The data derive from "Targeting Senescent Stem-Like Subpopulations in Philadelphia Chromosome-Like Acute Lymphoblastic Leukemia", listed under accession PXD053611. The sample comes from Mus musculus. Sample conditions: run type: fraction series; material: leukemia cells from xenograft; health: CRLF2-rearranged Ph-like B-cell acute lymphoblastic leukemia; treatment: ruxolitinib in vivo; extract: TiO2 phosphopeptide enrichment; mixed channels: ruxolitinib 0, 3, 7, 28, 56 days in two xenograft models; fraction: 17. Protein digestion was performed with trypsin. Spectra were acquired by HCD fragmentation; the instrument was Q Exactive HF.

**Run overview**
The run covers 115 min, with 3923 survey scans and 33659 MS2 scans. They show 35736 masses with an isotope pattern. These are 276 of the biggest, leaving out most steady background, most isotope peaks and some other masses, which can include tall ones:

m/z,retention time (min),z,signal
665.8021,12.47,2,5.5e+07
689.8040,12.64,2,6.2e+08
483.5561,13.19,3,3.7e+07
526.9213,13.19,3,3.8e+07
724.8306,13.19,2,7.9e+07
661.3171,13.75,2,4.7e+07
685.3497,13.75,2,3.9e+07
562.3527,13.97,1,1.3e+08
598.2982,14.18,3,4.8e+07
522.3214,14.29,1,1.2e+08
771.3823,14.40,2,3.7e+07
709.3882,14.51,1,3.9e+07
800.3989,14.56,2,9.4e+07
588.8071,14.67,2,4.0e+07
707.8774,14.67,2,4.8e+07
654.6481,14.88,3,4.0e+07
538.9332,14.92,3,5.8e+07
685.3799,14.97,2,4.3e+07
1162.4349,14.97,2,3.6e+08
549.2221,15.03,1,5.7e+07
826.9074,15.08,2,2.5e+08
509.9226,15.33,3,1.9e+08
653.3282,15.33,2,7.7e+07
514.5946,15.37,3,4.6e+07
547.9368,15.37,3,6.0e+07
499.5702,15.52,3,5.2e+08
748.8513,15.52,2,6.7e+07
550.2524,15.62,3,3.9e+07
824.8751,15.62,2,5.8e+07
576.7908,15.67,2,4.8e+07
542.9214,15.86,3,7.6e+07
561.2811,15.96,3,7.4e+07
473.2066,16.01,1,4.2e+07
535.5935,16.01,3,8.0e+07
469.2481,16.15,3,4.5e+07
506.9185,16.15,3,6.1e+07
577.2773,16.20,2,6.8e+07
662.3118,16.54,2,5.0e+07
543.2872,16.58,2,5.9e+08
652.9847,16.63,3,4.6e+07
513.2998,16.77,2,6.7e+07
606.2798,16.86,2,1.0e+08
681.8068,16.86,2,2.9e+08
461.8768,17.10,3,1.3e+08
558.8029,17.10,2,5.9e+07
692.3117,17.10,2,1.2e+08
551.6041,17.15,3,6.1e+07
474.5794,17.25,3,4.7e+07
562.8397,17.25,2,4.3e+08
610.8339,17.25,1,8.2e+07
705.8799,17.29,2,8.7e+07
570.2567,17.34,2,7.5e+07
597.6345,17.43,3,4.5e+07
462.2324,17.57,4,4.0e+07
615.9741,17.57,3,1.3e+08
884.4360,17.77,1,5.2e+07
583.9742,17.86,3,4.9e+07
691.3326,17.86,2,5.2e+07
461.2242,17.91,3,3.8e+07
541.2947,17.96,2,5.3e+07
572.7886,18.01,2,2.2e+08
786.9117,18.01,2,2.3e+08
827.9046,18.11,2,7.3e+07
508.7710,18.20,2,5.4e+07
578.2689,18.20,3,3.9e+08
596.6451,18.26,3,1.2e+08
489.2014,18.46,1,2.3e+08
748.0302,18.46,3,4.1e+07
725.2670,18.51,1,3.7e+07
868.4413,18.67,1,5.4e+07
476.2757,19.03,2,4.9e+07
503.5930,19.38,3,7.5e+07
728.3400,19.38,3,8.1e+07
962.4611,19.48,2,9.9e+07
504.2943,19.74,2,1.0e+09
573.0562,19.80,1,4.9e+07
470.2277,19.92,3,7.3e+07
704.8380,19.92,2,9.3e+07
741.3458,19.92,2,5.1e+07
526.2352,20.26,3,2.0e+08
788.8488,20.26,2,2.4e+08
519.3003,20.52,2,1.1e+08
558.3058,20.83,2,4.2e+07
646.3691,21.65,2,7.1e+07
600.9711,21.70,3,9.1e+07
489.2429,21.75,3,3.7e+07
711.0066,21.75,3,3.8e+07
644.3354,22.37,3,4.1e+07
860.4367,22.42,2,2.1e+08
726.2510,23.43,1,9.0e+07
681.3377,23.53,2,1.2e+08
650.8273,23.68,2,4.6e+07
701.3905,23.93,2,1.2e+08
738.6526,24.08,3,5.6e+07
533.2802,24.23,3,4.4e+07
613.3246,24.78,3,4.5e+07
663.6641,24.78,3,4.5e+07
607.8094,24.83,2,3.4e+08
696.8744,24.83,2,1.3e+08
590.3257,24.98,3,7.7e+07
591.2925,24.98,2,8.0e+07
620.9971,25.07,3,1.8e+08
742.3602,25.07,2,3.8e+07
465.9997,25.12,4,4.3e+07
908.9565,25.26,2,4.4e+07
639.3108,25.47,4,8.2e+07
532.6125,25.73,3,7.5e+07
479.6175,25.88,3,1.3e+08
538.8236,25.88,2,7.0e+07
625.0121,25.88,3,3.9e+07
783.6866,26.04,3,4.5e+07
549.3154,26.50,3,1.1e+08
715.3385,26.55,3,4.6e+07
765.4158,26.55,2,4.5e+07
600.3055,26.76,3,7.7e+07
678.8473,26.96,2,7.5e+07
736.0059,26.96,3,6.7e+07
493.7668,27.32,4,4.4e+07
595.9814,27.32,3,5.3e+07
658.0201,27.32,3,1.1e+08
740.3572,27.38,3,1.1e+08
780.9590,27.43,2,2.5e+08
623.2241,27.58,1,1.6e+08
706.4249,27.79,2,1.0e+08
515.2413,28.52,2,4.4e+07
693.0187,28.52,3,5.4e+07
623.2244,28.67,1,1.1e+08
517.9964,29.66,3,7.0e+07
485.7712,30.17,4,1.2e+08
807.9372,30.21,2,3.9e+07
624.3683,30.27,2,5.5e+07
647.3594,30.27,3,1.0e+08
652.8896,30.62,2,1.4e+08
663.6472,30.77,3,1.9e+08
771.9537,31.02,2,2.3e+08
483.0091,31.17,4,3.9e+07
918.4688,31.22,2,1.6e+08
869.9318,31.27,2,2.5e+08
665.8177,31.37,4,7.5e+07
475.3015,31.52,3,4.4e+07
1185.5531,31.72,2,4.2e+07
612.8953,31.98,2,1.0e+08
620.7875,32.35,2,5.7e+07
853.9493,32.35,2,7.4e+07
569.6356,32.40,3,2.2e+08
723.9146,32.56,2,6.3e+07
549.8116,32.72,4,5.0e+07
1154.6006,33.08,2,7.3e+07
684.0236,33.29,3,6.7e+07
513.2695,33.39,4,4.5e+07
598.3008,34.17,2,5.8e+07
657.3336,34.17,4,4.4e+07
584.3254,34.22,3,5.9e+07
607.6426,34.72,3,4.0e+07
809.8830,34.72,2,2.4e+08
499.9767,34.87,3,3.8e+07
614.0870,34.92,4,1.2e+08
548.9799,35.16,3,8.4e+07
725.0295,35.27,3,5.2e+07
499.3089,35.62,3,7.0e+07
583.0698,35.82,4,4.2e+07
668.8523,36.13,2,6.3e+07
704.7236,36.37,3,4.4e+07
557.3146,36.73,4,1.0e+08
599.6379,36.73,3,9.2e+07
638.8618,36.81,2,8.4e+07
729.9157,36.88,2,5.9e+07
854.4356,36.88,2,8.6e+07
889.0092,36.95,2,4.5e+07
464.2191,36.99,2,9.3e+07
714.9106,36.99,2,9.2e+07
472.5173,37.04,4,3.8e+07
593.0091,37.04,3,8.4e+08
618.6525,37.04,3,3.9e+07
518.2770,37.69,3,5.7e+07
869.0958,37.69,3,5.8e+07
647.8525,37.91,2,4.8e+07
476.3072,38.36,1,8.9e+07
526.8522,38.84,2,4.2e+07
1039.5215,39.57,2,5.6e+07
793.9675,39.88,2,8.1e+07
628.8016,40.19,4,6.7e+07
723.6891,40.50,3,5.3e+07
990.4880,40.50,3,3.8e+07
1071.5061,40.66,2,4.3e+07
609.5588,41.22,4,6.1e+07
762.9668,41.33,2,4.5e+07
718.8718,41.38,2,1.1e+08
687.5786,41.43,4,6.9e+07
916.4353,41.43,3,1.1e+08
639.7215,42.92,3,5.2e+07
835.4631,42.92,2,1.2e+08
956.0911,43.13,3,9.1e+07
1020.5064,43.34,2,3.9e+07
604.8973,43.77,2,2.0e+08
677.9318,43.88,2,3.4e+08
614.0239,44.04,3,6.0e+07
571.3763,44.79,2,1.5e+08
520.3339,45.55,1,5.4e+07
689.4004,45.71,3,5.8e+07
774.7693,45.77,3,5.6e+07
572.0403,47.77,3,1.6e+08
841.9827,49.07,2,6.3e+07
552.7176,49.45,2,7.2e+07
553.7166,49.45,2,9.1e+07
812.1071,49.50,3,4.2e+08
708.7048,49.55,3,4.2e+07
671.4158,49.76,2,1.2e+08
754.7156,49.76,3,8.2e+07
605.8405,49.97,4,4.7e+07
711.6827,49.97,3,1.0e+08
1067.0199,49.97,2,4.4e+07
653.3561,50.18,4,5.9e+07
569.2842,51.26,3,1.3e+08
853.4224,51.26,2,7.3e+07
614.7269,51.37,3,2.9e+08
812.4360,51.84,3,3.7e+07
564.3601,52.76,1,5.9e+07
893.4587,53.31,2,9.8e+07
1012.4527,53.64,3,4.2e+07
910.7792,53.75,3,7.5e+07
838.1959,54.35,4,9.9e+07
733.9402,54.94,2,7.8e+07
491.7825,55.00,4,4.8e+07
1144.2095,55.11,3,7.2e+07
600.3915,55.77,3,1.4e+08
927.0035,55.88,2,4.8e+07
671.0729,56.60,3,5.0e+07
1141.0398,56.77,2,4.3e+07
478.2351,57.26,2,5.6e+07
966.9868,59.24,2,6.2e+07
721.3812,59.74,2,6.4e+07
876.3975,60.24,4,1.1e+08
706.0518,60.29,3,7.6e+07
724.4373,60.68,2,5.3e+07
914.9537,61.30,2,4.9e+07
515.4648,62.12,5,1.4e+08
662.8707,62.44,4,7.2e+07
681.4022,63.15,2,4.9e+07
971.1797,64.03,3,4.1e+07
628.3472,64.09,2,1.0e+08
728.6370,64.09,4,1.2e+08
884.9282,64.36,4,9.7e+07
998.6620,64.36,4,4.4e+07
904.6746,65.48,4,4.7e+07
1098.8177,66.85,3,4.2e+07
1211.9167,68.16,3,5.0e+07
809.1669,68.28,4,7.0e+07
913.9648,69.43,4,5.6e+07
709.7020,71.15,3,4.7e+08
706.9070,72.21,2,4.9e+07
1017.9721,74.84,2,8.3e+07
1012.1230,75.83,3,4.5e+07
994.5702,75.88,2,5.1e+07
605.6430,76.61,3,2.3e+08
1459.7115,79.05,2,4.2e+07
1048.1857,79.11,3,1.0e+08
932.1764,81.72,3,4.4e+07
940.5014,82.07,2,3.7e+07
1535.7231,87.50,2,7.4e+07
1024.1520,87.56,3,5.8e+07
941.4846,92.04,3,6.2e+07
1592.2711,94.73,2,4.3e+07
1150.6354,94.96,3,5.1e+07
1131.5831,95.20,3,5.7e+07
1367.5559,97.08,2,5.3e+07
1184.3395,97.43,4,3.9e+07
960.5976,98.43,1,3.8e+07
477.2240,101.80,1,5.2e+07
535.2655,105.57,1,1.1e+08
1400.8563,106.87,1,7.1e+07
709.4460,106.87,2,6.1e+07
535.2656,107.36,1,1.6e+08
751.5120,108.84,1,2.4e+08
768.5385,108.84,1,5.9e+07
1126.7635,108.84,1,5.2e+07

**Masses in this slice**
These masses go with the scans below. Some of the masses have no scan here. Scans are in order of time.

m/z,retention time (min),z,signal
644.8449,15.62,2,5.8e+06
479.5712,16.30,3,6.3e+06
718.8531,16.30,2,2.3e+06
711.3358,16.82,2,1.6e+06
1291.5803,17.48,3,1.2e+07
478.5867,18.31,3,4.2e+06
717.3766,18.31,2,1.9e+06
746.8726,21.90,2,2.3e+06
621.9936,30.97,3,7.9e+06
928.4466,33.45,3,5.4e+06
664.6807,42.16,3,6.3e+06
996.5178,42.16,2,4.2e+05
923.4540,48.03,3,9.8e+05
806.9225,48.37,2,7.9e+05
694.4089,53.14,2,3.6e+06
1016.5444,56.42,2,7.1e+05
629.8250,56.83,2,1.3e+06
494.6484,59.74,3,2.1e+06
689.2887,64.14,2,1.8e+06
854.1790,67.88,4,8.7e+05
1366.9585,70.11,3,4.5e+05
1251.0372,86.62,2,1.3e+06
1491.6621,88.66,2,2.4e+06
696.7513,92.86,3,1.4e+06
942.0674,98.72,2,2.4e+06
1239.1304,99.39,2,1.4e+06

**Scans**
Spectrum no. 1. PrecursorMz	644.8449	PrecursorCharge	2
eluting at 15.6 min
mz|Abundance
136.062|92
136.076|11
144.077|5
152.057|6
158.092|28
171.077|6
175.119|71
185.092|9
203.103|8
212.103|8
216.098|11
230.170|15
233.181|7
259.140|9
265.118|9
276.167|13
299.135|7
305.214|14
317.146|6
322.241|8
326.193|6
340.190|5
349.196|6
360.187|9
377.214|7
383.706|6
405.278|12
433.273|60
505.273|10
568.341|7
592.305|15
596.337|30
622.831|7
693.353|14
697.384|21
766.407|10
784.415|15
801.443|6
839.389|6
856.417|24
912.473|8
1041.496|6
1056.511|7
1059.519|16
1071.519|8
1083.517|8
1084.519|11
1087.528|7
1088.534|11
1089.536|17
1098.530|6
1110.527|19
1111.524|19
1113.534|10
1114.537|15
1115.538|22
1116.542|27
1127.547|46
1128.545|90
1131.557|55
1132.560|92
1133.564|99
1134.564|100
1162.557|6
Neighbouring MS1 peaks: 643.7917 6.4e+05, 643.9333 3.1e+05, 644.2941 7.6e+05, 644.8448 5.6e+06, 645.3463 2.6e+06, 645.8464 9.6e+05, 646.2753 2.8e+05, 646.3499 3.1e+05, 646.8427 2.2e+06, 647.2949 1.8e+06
Peptide: (tmtpro)-QYTSQTTR
Reliability: 99%
Peaks accounted for:
| m/z | ion |
|---|---|
| 136.076 | imm. Y |
| 158.092 | y1-NH3 |
| 175.119 | y1 |
| 259.140 | y2-NH3 |
| 276.167 | y2 |
| 299.135 | int(TSQ-H2O) |
| 305.214 | cleaved tag |
| 317.146 | int(TSQ) |
| 360.187 | y3-NH3 |
| 377.214 | y3 |
| 405.278 | a1 |
| 433.273 | b1 |
| 505.273 | y4 |
| 568.341 | a2 |
| 592.305 | y5 |
| 596.337 | b2 |
| 693.353 | y6 |
| 697.384 | b3 |
| 766.407 | b4-H2O |
| 784.415 | b4 |
| 839.389 | y7-NH3 |
| 856.417 | y7 |
| 912.473 | b5 |

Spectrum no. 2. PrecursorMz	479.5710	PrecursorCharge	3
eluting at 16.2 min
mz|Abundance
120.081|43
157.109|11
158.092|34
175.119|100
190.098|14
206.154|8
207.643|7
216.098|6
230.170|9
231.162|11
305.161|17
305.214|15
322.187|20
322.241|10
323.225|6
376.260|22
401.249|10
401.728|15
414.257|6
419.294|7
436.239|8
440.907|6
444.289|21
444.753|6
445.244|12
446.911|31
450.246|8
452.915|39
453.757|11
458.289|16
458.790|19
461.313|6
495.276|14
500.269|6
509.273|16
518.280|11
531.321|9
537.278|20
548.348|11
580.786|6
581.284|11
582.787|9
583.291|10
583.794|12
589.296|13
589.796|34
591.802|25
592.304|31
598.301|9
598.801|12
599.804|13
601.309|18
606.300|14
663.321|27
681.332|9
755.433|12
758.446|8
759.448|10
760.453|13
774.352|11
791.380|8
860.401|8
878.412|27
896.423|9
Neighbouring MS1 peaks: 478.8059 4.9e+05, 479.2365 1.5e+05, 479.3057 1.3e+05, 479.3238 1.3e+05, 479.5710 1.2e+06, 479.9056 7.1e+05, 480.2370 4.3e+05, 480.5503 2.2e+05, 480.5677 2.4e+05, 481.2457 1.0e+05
Peptide: (tmtpro)-RSQGS(ph)SQFR
Reliability: 98%
Peaks accounted for:
| m/z | ion |
|---|---|
| 120.081 | imm. F |
| 157.109 | y1-H2O |
| 158.092 | y1-NH3 |
| 175.119 | y1 |
| 216.098 | int(SQ) |
| 231.162 | b1^2+ |
| 305.161 | y2-NH3 |
| 305.214 | cleaved tag |
| 322.187 | y2 |
| 401.728 | b5-H3PO4^2+ |
| 445.244 | b6-H3PO4^2+ |
| 446.911 | precursor-H3PO4^3+ |
| 450.246 | y3 |
| 461.313 | b1 |
| 509.273 | b7-H3PO4^2+ |
| 531.321 | b2-NH3 |
| 537.278 | y4 |
| 548.348 | b2 |
| 606.300 | y5-H3PO4 |
| 663.321 | y6-H3PO4 |
| 791.380 | y7-H3PO4 |
| 878.412 | y8-H3PO4 |

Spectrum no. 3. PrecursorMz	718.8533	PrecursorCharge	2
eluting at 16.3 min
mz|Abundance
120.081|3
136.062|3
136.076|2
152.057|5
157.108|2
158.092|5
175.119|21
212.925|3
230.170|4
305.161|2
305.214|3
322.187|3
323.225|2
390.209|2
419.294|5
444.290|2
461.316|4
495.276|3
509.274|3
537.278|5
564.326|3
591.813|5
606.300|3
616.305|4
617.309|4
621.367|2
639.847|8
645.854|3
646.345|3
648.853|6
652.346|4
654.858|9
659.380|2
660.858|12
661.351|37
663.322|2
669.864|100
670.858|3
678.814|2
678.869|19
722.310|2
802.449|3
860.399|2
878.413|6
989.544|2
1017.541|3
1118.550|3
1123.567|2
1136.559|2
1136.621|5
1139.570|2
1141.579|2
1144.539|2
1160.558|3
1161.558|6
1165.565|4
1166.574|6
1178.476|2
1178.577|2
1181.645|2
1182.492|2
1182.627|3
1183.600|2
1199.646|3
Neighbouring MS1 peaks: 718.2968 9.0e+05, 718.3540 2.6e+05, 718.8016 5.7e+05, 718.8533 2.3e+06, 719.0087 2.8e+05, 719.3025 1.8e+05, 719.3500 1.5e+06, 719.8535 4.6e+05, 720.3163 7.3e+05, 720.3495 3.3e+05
Same neutral mass as scan 2, in a different charge state and at about the same time. The peaks in common include scan 2's b1, y1, y2 and y4.
Peptide: (tmtpro)-RSQGS(ph)SQFR
Reliability: 98%
Peaks accounted for:
| m/z | ion |
|---|---|
| 120.081 | imm. F |
| 157.108 | y1-H2O |
| 158.092 | y1-NH3 |
| 175.119 | y1 |
| 305.161 | y2-NH3 |
| 305.214 | cleaved tag |
| 322.187 | y2 |
| 461.316 | b1 |
| 509.274 | b7-H3PO4^2+ |
| 537.278 | y4 |
| 606.300 | y5-H3PO4 |
| 659.380 | b3-NH3 |
| 663.322 | y6-H3PO4 |
| 669.864 | precursor-H3PO4^2+ |
| 802.449 | b5-H3PO4 |
| 878.413 | y8-H3PO4 |
| 1017.541 | b7-H3PO4 |

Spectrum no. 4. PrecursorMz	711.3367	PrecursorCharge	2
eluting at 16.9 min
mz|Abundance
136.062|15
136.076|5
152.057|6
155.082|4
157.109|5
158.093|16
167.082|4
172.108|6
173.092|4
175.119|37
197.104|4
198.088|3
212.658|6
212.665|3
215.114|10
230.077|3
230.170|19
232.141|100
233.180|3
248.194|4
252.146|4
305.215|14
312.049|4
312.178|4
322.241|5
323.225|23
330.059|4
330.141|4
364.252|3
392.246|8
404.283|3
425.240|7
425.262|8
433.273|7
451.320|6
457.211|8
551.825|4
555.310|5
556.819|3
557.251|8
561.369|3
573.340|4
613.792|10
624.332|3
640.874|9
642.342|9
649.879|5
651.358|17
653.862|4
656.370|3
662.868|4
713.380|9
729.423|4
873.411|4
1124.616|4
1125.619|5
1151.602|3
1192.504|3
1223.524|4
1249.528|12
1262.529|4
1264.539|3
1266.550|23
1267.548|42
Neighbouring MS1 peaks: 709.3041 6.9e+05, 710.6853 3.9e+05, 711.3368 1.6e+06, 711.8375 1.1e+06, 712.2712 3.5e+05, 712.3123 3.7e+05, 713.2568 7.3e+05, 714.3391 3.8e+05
Peptide: (tmtpro)-SYSAC(cam)TTDGR
Reliability: 99%
Peaks accounted for:
| m/z | ion |
|---|---|
| 136.076 | imm. Y |
| 157.109 | y1-H2O |
| 158.093 | y1-NH3 |
| 175.119 | y1 |
| 215.114 | y2-NH3 |
| 232.141 | y2 |
| 305.215 | cleaved tag |
| 330.141 | y3-NH3 |
| 364.252 | a1 |
| 392.246 | b1 |
| 555.310 | b2 |
| 624.332 | b3-H2O |
| 642.342 | b3 |
| 713.380 | b4 |
| 873.411 | b5 |

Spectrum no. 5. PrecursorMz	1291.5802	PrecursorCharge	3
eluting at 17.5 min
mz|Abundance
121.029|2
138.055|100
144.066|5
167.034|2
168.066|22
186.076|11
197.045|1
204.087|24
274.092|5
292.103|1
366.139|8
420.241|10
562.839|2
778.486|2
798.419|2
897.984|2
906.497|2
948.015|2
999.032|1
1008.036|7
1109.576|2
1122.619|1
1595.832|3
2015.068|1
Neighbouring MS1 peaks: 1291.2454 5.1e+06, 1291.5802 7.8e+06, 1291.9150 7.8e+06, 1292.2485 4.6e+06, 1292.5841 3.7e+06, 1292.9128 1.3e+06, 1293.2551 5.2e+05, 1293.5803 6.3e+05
Peptide: none found

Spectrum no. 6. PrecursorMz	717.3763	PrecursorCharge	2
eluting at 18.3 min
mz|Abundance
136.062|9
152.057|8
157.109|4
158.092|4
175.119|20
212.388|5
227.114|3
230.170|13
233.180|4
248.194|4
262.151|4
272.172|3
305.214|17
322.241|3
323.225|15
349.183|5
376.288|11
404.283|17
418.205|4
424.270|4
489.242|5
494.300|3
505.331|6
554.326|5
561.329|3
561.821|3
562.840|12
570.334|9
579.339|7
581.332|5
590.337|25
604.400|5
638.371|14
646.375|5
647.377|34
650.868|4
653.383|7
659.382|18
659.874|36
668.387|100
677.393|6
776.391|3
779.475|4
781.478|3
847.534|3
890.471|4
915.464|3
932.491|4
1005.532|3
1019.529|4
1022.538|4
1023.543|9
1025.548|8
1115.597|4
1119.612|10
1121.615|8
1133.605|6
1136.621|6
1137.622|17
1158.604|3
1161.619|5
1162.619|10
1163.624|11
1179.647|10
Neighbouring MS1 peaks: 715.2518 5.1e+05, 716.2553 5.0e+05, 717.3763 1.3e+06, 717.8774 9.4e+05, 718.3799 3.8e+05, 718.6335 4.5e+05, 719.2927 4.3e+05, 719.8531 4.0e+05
Peptide: (tmtpro)-VTVSRAS(ph)SSR
Reliability: 98%
Peaks accounted for:
| m/z | ion |
|---|---|
| 157.109 | y1-H2O |
| 158.092 | y1-NH3 |
| 175.119 | y1 |
| 262.151 | y2 |
| 305.214 | cleaved tag |
| 349.183 | y3 |
| 376.288 | a1 |
| 404.283 | b1 |
| 418.205 | y4-H3PO4 |
| 424.270 | b5^2+ |
| 489.242 | y5-H3PO4 |
| 494.300 | b7-H3PO4^2+ |
| 505.331 | b2 |
| 581.332 | b9-H3PO4^2+ |
| 604.400 | b3 |
| 668.387 | precursor-H3PO4^2+ |
| 847.534 | b5 |
| 932.491 | y9-H3PO4 |

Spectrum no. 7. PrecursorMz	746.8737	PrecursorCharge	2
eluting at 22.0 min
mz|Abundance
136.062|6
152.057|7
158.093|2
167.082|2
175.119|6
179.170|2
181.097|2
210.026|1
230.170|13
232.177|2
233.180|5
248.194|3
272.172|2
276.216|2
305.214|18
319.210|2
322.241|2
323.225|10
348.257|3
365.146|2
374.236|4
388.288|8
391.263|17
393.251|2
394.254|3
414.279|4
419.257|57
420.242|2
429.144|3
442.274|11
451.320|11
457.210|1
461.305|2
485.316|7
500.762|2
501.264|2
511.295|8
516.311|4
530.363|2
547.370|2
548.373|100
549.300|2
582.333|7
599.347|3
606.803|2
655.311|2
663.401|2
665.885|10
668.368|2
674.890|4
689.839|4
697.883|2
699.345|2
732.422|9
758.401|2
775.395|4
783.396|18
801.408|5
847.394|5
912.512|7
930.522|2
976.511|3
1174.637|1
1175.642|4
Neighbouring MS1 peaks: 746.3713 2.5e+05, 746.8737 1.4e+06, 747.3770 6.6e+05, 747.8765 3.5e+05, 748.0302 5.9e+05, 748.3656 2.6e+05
Peptide: (tmtpro)-NPM(ox)S(ph)DPK(tmtpro)
Reliability: 99%
Peaks accounted for:
| m/z | ion |
|---|---|
| 305.214 | cleaved tag |
| 391.263 | a1 |
| 419.257 | b1 |
| 451.320 | y1 |
| 516.311 | b2 |
| 530.363 | y2-H2O |
| 548.373 | y2 |
| 599.347 | b3-CH4SO |
| 663.401 | y3 |
| 697.883 | precursor-H3PO4^2+ |
| 732.422 | y4-H3PO4 |
| 847.394 | b5-H3PO4 |
| 976.511 | y6-H3PO4 |

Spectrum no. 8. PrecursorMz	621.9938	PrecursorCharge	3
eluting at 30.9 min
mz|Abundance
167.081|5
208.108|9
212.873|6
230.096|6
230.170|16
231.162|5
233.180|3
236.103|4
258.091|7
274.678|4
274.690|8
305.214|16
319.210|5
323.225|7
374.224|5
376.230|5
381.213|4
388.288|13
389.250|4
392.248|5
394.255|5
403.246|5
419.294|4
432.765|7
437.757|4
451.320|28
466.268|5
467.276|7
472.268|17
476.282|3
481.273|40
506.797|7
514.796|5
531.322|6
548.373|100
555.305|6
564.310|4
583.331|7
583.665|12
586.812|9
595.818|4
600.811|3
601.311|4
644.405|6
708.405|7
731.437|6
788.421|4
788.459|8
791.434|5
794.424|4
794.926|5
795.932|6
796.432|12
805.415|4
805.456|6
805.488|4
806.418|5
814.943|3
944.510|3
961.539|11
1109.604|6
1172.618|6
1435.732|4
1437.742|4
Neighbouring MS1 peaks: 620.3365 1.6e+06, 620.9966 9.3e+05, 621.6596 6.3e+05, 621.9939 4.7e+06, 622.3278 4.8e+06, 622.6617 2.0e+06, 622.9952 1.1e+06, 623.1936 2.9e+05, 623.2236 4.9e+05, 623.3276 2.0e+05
Peptide: (tmtpro)-RSLSGS(ph)SPC(cam)PK(tmtpro)
Reliability: 60%
Close rivals: (tmtpro)-RSLSGSS(ph)PC(cam)PK(tmtpro), probability 35%
Same sequence; the site is what is uncertain.
Peaks accounted for (best match):
| m/z | ion |
|---|---|
| 230.096 | int(PC(cam)-CO) |
| 231.162 | b1^2+ |
| 258.091 | int(PC(cam)) |
| 274.678 | b2^2+ |
| 274.690 | y2^2+ |
| 305.214 | cleaved tag |
| 403.246 | b5^2+ |
| 437.757 | b6-H3PO4^2+ |
| 451.320 | y1 |
| 481.273 | b7-H3PO4^2+ |
| 531.322 | b2-NH3 |
| 548.373 | y2 |
| 644.405 | b3-NH3 |
| 708.405 | y3 |
| 731.437 | b4-NH3 |
| 788.459 | b5-NH3 |
| 805.456 | y4 |
| 805.488 | b5 |
| 961.539 | b7-H3PO4 |

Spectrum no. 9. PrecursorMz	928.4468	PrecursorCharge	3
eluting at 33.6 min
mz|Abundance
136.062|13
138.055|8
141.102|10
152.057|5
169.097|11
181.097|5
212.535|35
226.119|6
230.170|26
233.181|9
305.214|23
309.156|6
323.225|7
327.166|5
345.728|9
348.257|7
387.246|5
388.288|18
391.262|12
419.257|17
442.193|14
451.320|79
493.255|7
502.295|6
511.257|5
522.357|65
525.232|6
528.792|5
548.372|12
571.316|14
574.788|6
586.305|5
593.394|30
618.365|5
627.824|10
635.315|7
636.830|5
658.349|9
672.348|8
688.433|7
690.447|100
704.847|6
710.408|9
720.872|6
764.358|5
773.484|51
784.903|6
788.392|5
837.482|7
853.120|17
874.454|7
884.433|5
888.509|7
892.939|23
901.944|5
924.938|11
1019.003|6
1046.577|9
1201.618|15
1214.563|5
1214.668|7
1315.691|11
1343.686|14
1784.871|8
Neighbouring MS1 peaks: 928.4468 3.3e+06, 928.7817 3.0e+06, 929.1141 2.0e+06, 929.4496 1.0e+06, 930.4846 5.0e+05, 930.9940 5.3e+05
Peptide: (tmtpro)-NM(ox)S(ph)EREVSTAPAGTDM(ox)PAAK(tmtpro)
Reliability: 85%
Close rivals: (tmtpro)-NM(ox)SEREVS(ph)TAPAGTDM(ox)PAAK(tmtpro), probability 5%; (tmtpro)-NM(ox)SEREVST(ph)APAGTDM(ox)PAAK(tmtpro), probability 5%
Same sequence; the site is what is uncertain.
Peaks accounted for (best match):
| m/z | ion |
|---|---|
| 141.102 | int(AP-CO) |
| 169.097 | int(AP) |
| 226.119 | int(PAG) |
| 305.214 | cleaved tag |
| 327.166 | int(PAGT) |
| 345.728 | y4^2+ |
| 391.262 | a1 |
| 419.257 | b1 |
| 442.193 | int(PAGTD) |
| 451.320 | y1 |
| 502.295 | b2-CH4SO |
| 522.357 | y2 |
| 574.788 | b7-H3PO4^2+ |
| 593.394 | y3 |
| 635.315 | b3-H3PO4 |
| 690.447 | y4 |
| 764.358 | b4-H3PO4 |
| 773.484 | y5-CH4SO |
| 788.392 | b12-H3PO4^2+ |
| 837.482 | y5 |
| 874.454 | y15-H2O^2+ |
| 888.509 | y6-CH4SO |
| 924.938 | b15-H3PO4^2+ |
| 1046.577 | y8-CH4SO |
| 1214.668 | y10-CH4SO |

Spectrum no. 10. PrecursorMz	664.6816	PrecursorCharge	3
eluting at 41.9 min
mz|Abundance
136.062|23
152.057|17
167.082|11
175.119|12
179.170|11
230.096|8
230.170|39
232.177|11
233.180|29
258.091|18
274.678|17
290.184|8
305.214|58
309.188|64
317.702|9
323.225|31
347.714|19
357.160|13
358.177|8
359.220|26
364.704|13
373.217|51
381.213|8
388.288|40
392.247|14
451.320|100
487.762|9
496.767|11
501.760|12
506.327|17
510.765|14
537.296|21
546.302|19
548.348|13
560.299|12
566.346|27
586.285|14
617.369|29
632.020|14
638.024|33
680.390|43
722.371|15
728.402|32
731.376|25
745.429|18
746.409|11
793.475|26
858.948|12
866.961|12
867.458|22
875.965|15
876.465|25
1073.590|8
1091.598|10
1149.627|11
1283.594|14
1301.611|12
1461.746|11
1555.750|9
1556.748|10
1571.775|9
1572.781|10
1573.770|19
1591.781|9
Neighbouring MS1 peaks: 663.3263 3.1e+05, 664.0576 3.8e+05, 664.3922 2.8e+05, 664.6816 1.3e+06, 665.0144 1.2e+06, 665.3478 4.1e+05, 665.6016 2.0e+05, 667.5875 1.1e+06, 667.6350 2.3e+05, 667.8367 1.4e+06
Peptide: (tmtpro)-SRS(ph)QPC(cam)VLNDK(tmtpro)
Reliability: 99%
Peaks accounted for:
| m/z | ion |
|---|---|
| 274.678 | b2^2+ |
| 305.214 | cleaved tag |
| 309.188 | b3-H3PO4^2+ |
| 357.160 | int(PC(cam)V) |
| 358.177 | b3^2+ |
| 373.217 | b4-H3PO4^2+ |
| 392.247 | b1 |
| 451.320 | y1 |
| 501.760 | b6-H3PO4^2+ |
| 548.348 | b2 |
| 566.346 | y2 |
| 617.369 | b3-H3PO4 |
| 632.020 | precursor-H3PO4^3+ |
| 680.390 | y3 |
| 722.371 | b10-H3PO4^2+ |
| 745.429 | b4-H3PO4 |
| 793.475 | y4 |
| 1149.627 | y7 |

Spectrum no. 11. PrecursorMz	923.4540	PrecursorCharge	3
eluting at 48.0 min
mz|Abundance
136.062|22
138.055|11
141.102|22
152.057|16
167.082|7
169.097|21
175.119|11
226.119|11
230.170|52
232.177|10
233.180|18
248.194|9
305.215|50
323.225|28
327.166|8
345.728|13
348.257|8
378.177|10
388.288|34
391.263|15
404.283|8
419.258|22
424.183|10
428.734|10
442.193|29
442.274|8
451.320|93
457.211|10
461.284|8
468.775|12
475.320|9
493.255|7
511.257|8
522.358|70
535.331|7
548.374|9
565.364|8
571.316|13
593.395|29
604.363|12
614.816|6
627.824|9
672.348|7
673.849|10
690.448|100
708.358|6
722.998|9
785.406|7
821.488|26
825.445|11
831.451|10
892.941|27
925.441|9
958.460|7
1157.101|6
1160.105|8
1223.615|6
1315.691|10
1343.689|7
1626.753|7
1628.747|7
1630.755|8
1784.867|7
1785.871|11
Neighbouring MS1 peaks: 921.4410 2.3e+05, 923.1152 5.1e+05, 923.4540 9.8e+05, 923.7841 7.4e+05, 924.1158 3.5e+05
Peptide: (tmtpro)-NM(ox)SEREVSTAPAGT(ph)DMPAAK(tmtpro) selected as M+1
Reliability: 40%
Close rivals: (tmtpro)-NM(ox)SEREVS(ph)TAPAGTDMPAAK(tmtpro) selected as M+1, probability 20%; (tmtpro)-NM(ox)SEREVST(ph)APAGTDMPAAK(tmtpro) selected as M+1, probability 15%; (tmtpro)-NM(ox)S(ph)EREVSTAPAGTDMPAAK(tmtpro) selected as M+1, probability 5%
Same sequence; the site is what is uncertain.
Peaks accounted for (best match):
| m/z | ion |
|---|---|
| 226.119 | int(PAG) |
| 305.215 | cleaved tag |
| 345.728 | y4^2+ |
| 391.263 | a1 |
| 419.258 | b1 |
| 451.320 | y1 |
| 522.358 | y2 |
| 593.395 | y3 |
| 690.448 | y4 |
| 821.488 | y5 |
| 1315.691 | y11-H3PO4 |

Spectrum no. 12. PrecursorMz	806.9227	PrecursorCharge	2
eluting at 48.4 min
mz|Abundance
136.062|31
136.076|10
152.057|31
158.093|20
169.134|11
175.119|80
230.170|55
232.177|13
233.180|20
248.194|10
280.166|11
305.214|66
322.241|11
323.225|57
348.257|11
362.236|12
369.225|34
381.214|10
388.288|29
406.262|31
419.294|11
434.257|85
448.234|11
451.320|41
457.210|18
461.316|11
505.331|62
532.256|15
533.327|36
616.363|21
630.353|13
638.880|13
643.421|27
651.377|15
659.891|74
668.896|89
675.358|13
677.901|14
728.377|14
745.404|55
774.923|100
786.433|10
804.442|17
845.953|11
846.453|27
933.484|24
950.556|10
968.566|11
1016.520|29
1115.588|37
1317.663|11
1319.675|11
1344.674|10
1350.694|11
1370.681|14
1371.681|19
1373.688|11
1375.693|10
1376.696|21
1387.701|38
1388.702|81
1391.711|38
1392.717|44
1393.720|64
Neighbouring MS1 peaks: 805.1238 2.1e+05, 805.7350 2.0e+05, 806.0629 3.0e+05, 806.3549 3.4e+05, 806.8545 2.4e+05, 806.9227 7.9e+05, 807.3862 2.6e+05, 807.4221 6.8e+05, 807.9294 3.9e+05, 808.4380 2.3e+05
Peptide: (tmtpro)-EVM(ox)STPVTC(cam)LR
Reliability: 99%
Peaks accounted for:
| m/z | ion |
|---|---|
| 158.093 | y1-NH3 |
| 175.119 | y1 |
| 305.214 | cleaved tag |
| 406.262 | a1 |
| 434.257 | b1 |
| 448.234 | y3 |
| 505.331 | a2 |
| 532.256 | y4-NH3 |
| 533.327 | b2 |
| 616.363 | b3-CH4SO |
| 728.377 | y6-NH3 |
| 745.404 | y6 |
| 774.923 | precursor-CH4SO^2+ |
| 804.442 | b5-CH4SO |
| 846.453 | y7 |
| 933.484 | y8 |
| 1016.520 | y9-CH4SO |
| 1115.588 | y10-CH4SO |

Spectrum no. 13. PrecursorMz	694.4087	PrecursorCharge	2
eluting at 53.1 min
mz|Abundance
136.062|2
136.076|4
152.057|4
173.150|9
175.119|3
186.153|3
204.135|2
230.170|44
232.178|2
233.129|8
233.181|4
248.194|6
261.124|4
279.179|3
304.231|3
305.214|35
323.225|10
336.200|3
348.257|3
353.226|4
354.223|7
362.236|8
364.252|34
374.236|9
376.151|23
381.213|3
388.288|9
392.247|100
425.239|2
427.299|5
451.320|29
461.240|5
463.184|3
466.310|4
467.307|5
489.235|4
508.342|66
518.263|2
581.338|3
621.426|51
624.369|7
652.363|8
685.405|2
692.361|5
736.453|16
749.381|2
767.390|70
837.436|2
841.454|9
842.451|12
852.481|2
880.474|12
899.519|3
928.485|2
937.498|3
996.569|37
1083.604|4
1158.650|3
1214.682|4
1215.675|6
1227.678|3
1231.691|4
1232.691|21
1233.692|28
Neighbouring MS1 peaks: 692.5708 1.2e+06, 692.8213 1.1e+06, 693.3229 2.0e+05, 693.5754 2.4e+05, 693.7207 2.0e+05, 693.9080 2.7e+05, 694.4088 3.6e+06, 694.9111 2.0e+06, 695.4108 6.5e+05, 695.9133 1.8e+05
Peptide: (tmtpro)-SPYDIGK(tmtpro)
Reliability: 99%
Peaks accounted for:
| m/z | ion |
|---|---|
| 136.076 | imm. Y |
| 233.129 | int(PY-CO) |
| 261.124 | int(PY) |
| 305.214 | cleaved tag |
| 364.252 | a1 |
| 376.151 | int(PYD) |
| 392.247 | b1 |
| 451.320 | y1 |
| 489.235 | int(PYDI) |
| 508.342 | y2 |
| 621.426 | y3 |
| 624.369 | a3 |
| 652.363 | b3 |
| 685.405 | precursor-H2O^2+ |
| 736.453 | y4 |
| 749.381 | b4-H2O |
| 767.390 | b4 |
| 852.481 | a5 |
| 880.474 | b5 |
| 899.519 | y5 |
| 937.498 | b6 |
| 996.569 | y6 |

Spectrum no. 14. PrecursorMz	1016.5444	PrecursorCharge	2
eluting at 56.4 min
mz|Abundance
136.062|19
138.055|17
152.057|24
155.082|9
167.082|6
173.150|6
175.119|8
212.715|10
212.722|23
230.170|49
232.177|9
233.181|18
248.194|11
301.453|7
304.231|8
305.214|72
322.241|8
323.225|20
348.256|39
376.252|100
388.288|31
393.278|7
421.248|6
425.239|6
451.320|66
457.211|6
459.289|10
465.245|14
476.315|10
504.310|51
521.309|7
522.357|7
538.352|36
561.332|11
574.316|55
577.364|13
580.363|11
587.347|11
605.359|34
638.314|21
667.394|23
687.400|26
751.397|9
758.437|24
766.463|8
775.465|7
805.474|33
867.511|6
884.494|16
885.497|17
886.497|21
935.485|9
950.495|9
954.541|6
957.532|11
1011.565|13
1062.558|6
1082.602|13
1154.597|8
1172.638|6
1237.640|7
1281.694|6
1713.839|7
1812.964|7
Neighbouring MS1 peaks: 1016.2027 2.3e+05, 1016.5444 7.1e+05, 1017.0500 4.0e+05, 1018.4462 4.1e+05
Peptide: (tmtpro)-AM(ox)DLAQAGSTVESK(tmtpro)
Reliability: 99%
Peaks accounted for:
| m/z | ion |
|---|---|
| 305.214 | cleaved tag |
| 348.256 | a1 |
| 376.252 | b1 |
| 451.320 | y1 |
| 459.289 | b2-CH4SO |
| 538.352 | y2 |
| 574.316 | b3-CH4SO |
| 638.314 | b3 |
| 667.394 | y3 |
| 687.400 | b4-CH4SO |
| 751.397 | b4 |
| 758.437 | b5-CH4SO |
| 766.463 | y4 |
| 867.511 | y5 |
| 886.497 | b6-CH4SO |
| 950.495 | b6 |
| 954.541 | y6 |
| 957.532 | b7-CH4SO |
| 1011.565 | y7 |
| 1082.602 | y8 |
| 1281.694 | y10 |

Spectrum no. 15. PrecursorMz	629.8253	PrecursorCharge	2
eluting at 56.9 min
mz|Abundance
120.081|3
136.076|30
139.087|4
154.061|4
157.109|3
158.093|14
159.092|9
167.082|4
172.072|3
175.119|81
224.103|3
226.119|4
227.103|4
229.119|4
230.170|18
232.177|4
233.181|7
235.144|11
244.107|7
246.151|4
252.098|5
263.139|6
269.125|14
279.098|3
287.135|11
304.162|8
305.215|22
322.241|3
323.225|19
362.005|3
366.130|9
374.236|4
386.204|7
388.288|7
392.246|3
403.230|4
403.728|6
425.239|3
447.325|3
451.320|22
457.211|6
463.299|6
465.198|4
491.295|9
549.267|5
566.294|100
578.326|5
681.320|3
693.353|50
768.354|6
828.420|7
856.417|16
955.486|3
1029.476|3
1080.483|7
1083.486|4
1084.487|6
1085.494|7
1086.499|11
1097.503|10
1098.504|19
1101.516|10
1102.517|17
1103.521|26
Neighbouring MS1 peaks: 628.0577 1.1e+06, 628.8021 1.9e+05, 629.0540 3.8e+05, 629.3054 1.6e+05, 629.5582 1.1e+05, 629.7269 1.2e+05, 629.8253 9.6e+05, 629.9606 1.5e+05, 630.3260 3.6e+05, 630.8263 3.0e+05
Peptide: (tmtpro)-WSDYVER
Reliability: 99%
Peaks accounted for:
| m/z | ion |
|---|---|
| 136.076 | imm. Y |
| 157.109 | y1-H2O |
| 158.093 | y1-NH3 |
| 159.092 | imm. W |
| 175.119 | y1 |
| 229.119 | int(VE) |
| 235.144 | int(YV-CO) |
| 263.139 | int(YV) |
| 279.098 | int(DY) |
| 287.135 | y2-NH3 |
| 304.162 | y2 |
| 305.215 | cleaved tag |
| 366.130 | int(SDY) |
| 386.204 | y3-NH3 |
| 403.230 | y3 |
| 463.299 | a1 |
| 465.198 | int(SDYV) |
| 491.295 | b1 |
| 549.267 | y4-NH3 |
| 566.294 | y4 |
| 578.326 | b2 |
| 681.320 | y5 |
| 693.353 | b3 |
| 768.354 | y6 |
| 828.420 | a4 |
| 856.417 | b4 |
| 955.486 | b5 |

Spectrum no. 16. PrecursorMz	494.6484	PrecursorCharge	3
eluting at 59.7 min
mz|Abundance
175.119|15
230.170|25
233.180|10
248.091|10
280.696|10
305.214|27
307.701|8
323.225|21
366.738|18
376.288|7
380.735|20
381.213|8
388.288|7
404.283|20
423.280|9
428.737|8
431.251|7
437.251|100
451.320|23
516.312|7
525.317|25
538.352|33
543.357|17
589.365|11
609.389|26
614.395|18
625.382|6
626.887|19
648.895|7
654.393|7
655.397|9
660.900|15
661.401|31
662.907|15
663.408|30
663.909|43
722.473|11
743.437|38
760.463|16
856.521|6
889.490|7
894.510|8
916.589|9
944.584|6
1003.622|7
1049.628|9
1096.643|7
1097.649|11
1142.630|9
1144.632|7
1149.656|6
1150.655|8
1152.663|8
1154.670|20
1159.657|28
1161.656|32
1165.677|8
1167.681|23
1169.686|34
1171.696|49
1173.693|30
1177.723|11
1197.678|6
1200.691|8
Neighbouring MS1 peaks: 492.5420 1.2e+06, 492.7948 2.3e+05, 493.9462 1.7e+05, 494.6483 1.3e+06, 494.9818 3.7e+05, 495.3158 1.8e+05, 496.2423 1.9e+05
Peptide: (tmtpro)-VRAEIASK(tmtpro)
Reliability: 99%
Peaks accounted for:
| m/z | ion |
|---|---|
| 280.696 | b2^2+ |
| 305.214 | cleaved tag |
| 307.701 | b3-NH3^2+ |
| 376.288 | a1 |
| 380.735 | b4^2+ |
| 404.283 | b1 |
| 451.320 | y1 |
| 516.312 | b7^2+ |
| 538.352 | y2 |
| 543.357 | b2-NH3 |
| 609.389 | y3 |
| 614.395 | b3-NH3 |
| 722.473 | y4 |
| 743.437 | b4-NH3 |
| 760.463 | b4 |
| 856.521 | b5-NH3 |
| 916.589 | a6 |
| 944.584 | b6 |

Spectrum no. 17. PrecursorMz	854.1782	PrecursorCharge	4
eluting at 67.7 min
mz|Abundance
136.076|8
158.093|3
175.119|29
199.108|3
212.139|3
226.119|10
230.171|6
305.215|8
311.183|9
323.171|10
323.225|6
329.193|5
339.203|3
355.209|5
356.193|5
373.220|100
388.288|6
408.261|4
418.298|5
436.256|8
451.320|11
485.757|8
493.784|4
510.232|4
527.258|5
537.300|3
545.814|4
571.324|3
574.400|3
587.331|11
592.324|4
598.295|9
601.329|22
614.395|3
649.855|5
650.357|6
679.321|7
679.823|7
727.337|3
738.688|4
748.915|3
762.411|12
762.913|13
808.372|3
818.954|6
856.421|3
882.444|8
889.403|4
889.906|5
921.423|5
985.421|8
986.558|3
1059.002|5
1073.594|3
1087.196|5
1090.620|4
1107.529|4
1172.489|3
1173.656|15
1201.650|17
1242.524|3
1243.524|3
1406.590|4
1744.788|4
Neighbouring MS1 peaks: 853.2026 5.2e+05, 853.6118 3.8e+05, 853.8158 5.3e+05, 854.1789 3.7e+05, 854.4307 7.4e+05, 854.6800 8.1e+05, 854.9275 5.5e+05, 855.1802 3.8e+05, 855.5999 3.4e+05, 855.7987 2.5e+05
Peptide: (tmtpro)-IRGPEESQPPQLYAAEDDETPAARDPTR
Reliability: 90%
Peaks accounted for:
| m/z | ion |
|---|---|
| 136.076 | imm. Y |
| 158.093 | y1-NH3 |
| 175.119 | y1 |
| 199.108 | int(TP) |
| 226.119 | int(QP) |
| 305.215 | cleaved tag |
| 311.183 | int(RGP) |
| 323.171 | int(QPP) |
| 339.203 | int(PQL) |
| 355.209 | y3-H2O |
| 356.193 | y3-NH3 |
| 373.220 | y3 |
| 418.298 | b1 |
| 436.256 | int(PPQL) |
| 493.784 | b6^2+ |
| 537.300 | b7^2+ |
| 574.400 | b2 |
| 592.324 | b8-H2O^2+ |
| 601.329 | b8^2+ |
| 614.395 | b3-NH3 |
| 649.855 | b9^2+ |
| 650.357 | b9^2+ 13C |
| 762.411 | b11^2+ |
| 762.913 | b11^2+ 13C |
| 818.954 | b12^2+ |
| 889.403 | y16^2+ |
| 889.906 | y16^2+ 13C |
| 986.558 | b6 |
| 1073.594 | b7 |
| 1173.656 | a8 |
| 1201.650 | b8 |

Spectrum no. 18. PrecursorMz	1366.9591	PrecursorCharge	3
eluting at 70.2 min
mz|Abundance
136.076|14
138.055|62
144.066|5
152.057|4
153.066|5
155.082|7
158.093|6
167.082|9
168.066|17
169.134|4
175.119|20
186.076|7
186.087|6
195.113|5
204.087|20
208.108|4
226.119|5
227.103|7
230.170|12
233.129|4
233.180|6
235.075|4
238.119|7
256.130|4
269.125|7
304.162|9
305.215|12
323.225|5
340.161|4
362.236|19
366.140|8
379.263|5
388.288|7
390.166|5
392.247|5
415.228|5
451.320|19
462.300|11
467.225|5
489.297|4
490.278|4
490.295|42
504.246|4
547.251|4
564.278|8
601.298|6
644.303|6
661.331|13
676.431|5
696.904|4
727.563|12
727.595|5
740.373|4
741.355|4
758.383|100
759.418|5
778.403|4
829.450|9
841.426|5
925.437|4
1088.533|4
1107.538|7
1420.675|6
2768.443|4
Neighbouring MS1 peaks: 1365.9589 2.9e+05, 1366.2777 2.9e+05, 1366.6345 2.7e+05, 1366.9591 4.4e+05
Peptide: (tmtpro)-GQPGSAYDGTGQPSAAYLSM(ox)SQGAVANANST(ph)PPPYER selected as M+1
Reliability: 50%
Close rivals: (tmtpro)-GQP(ox)GSAY(ph)DGTGQPSAAYLSMSQGAVANANSTPPPYER selected as M+1, probability 10%; (tmtpro)-GQPGS(ph)AYDGTGQPSAAYLSM(ox)SQGAVANANSTPPPYER selected as M+1, probability 5%; (tmtpro)-GQPGSAY(ph)DGTGQPSAAYLSM(ox)SQGAVANANSTPPPYER selected as M+1, probability 5%
Same sequence; the site is what is uncertain.
Peaks accounted for (best match):
| m/z | ion |
|---|---|
| 136.076 | imm. Y |
| 155.082 | int(PG) |
| 158.093 | y1-NH3 |
| 175.119 | y1 |
| 186.087 | int(GQ) |
| 195.113 | int(PP) |
| 226.119 | int(QP) |
| 235.075 | int(SM(ox)) |
| 238.119 | int(PSA-H2O) |
| 256.130 | int(PSA) |
| 304.162 | y2 |
| 305.215 | cleaved tag |
| 362.236 | b1 |
| 390.166 | int(PYE) |
| 462.300 | a2 |
| 467.225 | y3 |
| 490.295 | b2 |
| 547.251 | y4-NH3 |
| 564.278 | y4 |
| 644.303 | y5-NH3 |
| 661.331 | y5 |
| 740.373 | y6-H2O |
| 741.355 | y6-NH3 |
| 758.383 | y6 |
| 841.426 | y7-H3PO4 |

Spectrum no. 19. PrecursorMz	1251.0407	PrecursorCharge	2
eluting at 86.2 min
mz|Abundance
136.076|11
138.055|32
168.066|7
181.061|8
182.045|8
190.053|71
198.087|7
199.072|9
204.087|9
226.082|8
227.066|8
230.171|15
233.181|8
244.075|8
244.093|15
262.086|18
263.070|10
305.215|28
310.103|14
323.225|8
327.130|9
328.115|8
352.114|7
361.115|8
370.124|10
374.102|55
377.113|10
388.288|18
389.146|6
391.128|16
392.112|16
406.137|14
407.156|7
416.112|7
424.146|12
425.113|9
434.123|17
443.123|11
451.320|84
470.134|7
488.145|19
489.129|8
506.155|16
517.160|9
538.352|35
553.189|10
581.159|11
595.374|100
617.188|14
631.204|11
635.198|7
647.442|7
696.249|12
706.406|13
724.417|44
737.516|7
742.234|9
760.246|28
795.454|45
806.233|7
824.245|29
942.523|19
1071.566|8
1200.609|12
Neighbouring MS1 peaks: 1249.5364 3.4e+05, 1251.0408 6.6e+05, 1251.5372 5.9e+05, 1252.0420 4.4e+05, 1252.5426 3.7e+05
Peptide: (ac)-M(ox)EDM(ox)NEYSNIEEFAEGSK(tmtpro)
Reliability: 99%
Peaks accounted for:
| m/z | ion |
|---|---|
| 136.076 | imm. Y |
| 190.053 | b1 |
| 226.082 | int(NE-H2O) |
| 244.093 | int(NE) |
| 262.086 | int(M(ox)N) |
| 263.070 | int(DM(ox)) |
| 305.215 | cleaved tag |
| 370.124 | b3-CH4SO |
| 374.102 | int(EDM(ox)-H2O) |
| 377.113 | int(DM(ox)N) |
| 389.146 | int(NEY-H2O) |
| 391.128 | int(M(ox)NE) |
| 392.112 | int(EDM(ox)) |
| 407.156 | int(NEY) |
| 416.112 | b3-H2O |
| 434.123 | b3 |
| 451.320 | y1 |
| 506.155 | int(EDM(ox)N) |
| 517.160 | b4-CH4SO |
| 538.352 | y2 |
| 581.159 | b4 |
| 595.374 | y3 |
| 631.204 | b5-CH4SO |
| 706.406 | y4-H2O |
| 724.417 | y4 |
| 760.246 | b6-CH4SO |
| 795.454 | y5 |
| 806.233 | b6-H2O |
| 824.245 | b6 |
| 942.523 | y6 |
| 1071.566 | y7 |
| 1200.609 | y8 |

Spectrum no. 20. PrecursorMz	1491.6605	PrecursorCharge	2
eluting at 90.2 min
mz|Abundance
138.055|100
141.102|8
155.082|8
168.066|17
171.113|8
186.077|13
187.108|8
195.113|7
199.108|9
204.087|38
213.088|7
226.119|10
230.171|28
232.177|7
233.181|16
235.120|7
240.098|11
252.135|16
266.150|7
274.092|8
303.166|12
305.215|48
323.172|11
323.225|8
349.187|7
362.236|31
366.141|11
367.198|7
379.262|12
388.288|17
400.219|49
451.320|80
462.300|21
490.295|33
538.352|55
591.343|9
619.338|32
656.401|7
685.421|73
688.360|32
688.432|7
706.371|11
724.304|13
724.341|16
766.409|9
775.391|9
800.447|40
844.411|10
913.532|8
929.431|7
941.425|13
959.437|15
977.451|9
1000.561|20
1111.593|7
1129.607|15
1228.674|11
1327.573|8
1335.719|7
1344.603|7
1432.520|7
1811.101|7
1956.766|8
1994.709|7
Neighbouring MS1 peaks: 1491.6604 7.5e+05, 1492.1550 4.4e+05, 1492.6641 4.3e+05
Peptide: (tmtpro)-GQESS(ph)S(ph)DQEQVDVESIDFSK(tmtpro)
Reliability: 90%
Close rivals: (tmtpro)-GQES(ph)SS(ph)DQEQVDVESIDFSK(tmtpro), probability 10%
Same sequence; the site is what is uncertain.
Peaks accounted for (best match):
| m/z | ion |
|---|---|
| 305.215 | cleaved tag |
| 362.236 | b1 |
| 451.320 | y1 |
| 462.300 | a2 |
| 490.295 | b2 |
| 538.352 | y2 |
| 591.343 | a3 |
| 619.338 | b3 |
| 685.421 | y3 |
| 688.360 | b4-H2O |
| 706.371 | b4 |
| 775.391 | b5-H3PO4 |
| 800.447 | y4 |
| 913.532 | y5 |
| 1000.561 | y6 |
| 1111.593 | y7-H2O |
| 1129.607 | y7 |
| 1228.674 | y8 |

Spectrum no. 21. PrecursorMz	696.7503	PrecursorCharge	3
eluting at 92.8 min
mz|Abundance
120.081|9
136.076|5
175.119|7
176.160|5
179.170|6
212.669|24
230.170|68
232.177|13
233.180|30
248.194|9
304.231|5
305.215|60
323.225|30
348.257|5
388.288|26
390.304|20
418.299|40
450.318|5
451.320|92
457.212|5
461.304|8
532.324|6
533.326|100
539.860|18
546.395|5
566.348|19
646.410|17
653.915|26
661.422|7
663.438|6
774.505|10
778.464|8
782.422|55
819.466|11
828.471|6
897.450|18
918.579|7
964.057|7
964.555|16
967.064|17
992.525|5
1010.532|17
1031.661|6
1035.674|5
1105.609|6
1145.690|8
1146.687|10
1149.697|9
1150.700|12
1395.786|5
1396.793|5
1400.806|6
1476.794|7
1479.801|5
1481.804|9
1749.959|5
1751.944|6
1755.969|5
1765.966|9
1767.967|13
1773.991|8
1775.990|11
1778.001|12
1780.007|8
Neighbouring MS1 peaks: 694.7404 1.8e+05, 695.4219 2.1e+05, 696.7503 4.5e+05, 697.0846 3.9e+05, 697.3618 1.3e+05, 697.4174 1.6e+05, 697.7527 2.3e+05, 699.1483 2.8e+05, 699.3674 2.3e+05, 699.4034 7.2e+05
Peptide: (tmtpro)-LDIK(tmtpro)LDSEDK(tmtpro)
Reliability: 99%
Peaks accounted for:
| m/z | ion |
|---|---|
| 305.215 | cleaved tag |
| 390.304 | a1 |
| 418.299 | b1 |
| 451.320 | y1 |
| 533.326 | b2 |
| 539.860 | b4^2+ |
| 546.395 | int(IK(tmtpro)) |
| 566.348 | y2 |
| 646.410 | b3 |
| 653.915 | b6^2+ |
| 661.422 | int(DIK(tmtpro)) |
| 774.505 | int(DIK(tmtpro)L) |
| 778.464 | y8^2+ |
| 782.422 | y4 |
| 819.466 | b9^2+ |
| 897.450 | y5 |
| 992.525 | y6-H2O |
| 1010.532 | y6 |

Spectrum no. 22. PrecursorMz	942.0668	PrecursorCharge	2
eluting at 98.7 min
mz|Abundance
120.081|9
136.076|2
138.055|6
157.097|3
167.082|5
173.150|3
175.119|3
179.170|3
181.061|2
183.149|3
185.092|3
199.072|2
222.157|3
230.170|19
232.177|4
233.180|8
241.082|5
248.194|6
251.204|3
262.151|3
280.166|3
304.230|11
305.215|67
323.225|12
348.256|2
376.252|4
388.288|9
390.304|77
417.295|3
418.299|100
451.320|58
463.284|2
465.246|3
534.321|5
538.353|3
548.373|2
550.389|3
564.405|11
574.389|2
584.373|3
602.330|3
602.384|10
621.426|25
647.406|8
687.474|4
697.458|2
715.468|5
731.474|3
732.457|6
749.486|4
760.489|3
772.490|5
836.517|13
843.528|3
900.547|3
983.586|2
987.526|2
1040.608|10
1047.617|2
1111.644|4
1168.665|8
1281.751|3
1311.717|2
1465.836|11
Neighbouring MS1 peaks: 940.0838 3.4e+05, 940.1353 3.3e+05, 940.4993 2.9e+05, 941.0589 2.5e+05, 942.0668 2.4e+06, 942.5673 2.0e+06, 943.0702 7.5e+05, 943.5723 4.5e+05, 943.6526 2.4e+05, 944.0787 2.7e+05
Peptide: (tmtpro)-LPSLGAGFSQGLK(tmtpro)
Reliability: 99%
Peaks accounted for:
| m/z | ion |
|---|---|
| 120.081 | imm. F |
| 157.097 | int(PS-CO) |
| 167.082 | int(PS-H2O) |
| 185.092 | int(PS) |
| 305.215 | cleaved tag |
| 390.304 | a1 |
| 418.299 | b1 |
| 451.320 | y1 |
| 564.405 | y2 |
| 574.389 | a3 |
| 584.373 | b3-H2O |
| 602.384 | b3 |
| 621.426 | y3 |
| 687.474 | a4 |
| 697.458 | b4-H2O |
| 715.468 | b4 |
| 731.474 | y4-H2O |
| 732.457 | y4-NH3 |
| 749.486 | y4 |
| 772.490 | b5 |
| 836.517 | y5 |
| 843.528 | b6 |
| 900.547 | b7 |
| 983.586 | y6 |
| 1040.608 | y7 |
| 1047.617 | b8 |
| 1111.644 | y8 |
| 1168.665 | y9 |
| 1281.751 | y10 |
| 1465.836 | y12 |

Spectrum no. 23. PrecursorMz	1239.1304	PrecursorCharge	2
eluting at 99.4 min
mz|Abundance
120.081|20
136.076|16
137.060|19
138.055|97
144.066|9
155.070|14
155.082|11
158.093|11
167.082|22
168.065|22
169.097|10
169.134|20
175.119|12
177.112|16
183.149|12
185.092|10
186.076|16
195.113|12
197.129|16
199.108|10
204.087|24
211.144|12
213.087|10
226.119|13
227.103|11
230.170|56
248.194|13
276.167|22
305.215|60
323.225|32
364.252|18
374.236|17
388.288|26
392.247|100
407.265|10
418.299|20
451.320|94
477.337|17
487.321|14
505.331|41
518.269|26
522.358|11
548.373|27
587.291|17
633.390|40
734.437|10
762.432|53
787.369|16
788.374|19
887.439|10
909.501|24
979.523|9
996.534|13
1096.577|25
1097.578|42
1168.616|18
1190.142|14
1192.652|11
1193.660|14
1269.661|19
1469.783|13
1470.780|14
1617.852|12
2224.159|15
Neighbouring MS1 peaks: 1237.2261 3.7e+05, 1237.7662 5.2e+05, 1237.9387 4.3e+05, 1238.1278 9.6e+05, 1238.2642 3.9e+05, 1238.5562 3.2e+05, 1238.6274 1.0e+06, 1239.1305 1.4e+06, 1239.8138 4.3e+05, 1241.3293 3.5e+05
Peptide: (tmtpro)-SIQEFSLTAPLVAES(ph)ARGGAS selected as M+2
Reliability: 95%
Peaks accounted for:
| m/z | ion |
|---|---|
| 120.081 | imm. F |
| 305.215 | cleaved tag |
| 364.252 | a1 |
| 392.247 | b1 |
| 477.337 | a2 |
| 487.321 | b2-H2O |
| 505.331 | b2 |
| 518.269 | y6 |
| 587.291 | y7-H3PO4 |
| 633.390 | b3 |
| 734.437 | a4 |
| 762.432 | b4 |
| 787.369 | y9-H3PO4 |
| 788.374 | y9-H3PO4 13C |
| 909.501 | b5 |
| 996.534 | b6 |
| 1096.577 | y12-H3PO4 |
| 1097.578 | y12-H3PO4 13C |
| 1192.652 | b8-H2O |
| 1193.660 | b8-H2O 13C |

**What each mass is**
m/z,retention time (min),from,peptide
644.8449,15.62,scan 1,(tmtpro)-QYTSQTTR
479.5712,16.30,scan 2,(tmtpro)-RSQGS(ph)SQFR
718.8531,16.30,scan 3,(tmtpro)-RSQGS(ph)SQFR
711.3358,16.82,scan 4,(tmtpro)-SYSAC(cam)TTDGR
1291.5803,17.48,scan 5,unlabelled
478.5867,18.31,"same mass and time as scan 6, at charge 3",(tmtpro)-VTVSRAS(ph)SSR
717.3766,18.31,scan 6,(tmtpro)-VTVSRAS(ph)SSR
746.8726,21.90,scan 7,(tmtpro)-NPM(ox)S(ph)DPK(tmtpro)
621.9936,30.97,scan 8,(tmtpro)-RSLSGS(ph)SPC(cam)PK(tmtpro) (site uncertain)
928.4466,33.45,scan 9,(tmtpro)-NM(ox)S(ph)EREVSTAPAGTDM(ox)PAAK(tmtpro) (site uncertain)
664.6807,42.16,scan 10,(tmtpro)-SRS(ph)QPC(cam)VLNDK(tmtpro)
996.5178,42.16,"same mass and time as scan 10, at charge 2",(tmtpro)-SRS(ph)QPC(cam)VLNDK(tmtpro)
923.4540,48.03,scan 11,(tmtpro)-NM(ox)SEREVSTAPAGT(ph)DMPAAK(tmtpro) selected as M+1 (only a guess)
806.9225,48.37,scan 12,(tmtpro)-EVM(ox)STPVTC(cam)LR
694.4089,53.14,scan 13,(tmtpro)-SPYDIGK(tmtpro)
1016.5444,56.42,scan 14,(tmtpro)-AM(ox)DLAQAGSTVESK(tmtpro)
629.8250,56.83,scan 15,(tmtpro)-WSDYVER
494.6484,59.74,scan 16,(tmtpro)-VRAEIASK(tmtpro)
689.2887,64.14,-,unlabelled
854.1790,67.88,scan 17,(tmtpro)-IRGPEESQPPQLYAAEDDETPAARDPTR
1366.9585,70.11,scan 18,(tmtpro)-GQPGSAYDGTGQPSAAYLSM(ox)SQGAVANANST(ph)PPPYER selected as M+1 (uncertain)
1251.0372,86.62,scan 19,(ac)-M(ox)EDM(ox)NEYSNIEEFAEGSK(tmtpro)
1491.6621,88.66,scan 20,(tmtpro)-GQESS(ph)S(ph)DQEQVDVESIDFSK(tmtpro) (site uncertain)
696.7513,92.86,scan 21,(tmtpro)-LDIK(tmtpro)LDSEDK(tmtpro)
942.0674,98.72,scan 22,(tmtpro)-LPSLGAGFSQGLK(tmtpro)
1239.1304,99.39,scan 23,(tmtpro)-SIQEFSLTAPLVAES(ph)ARGGAS selected as M+2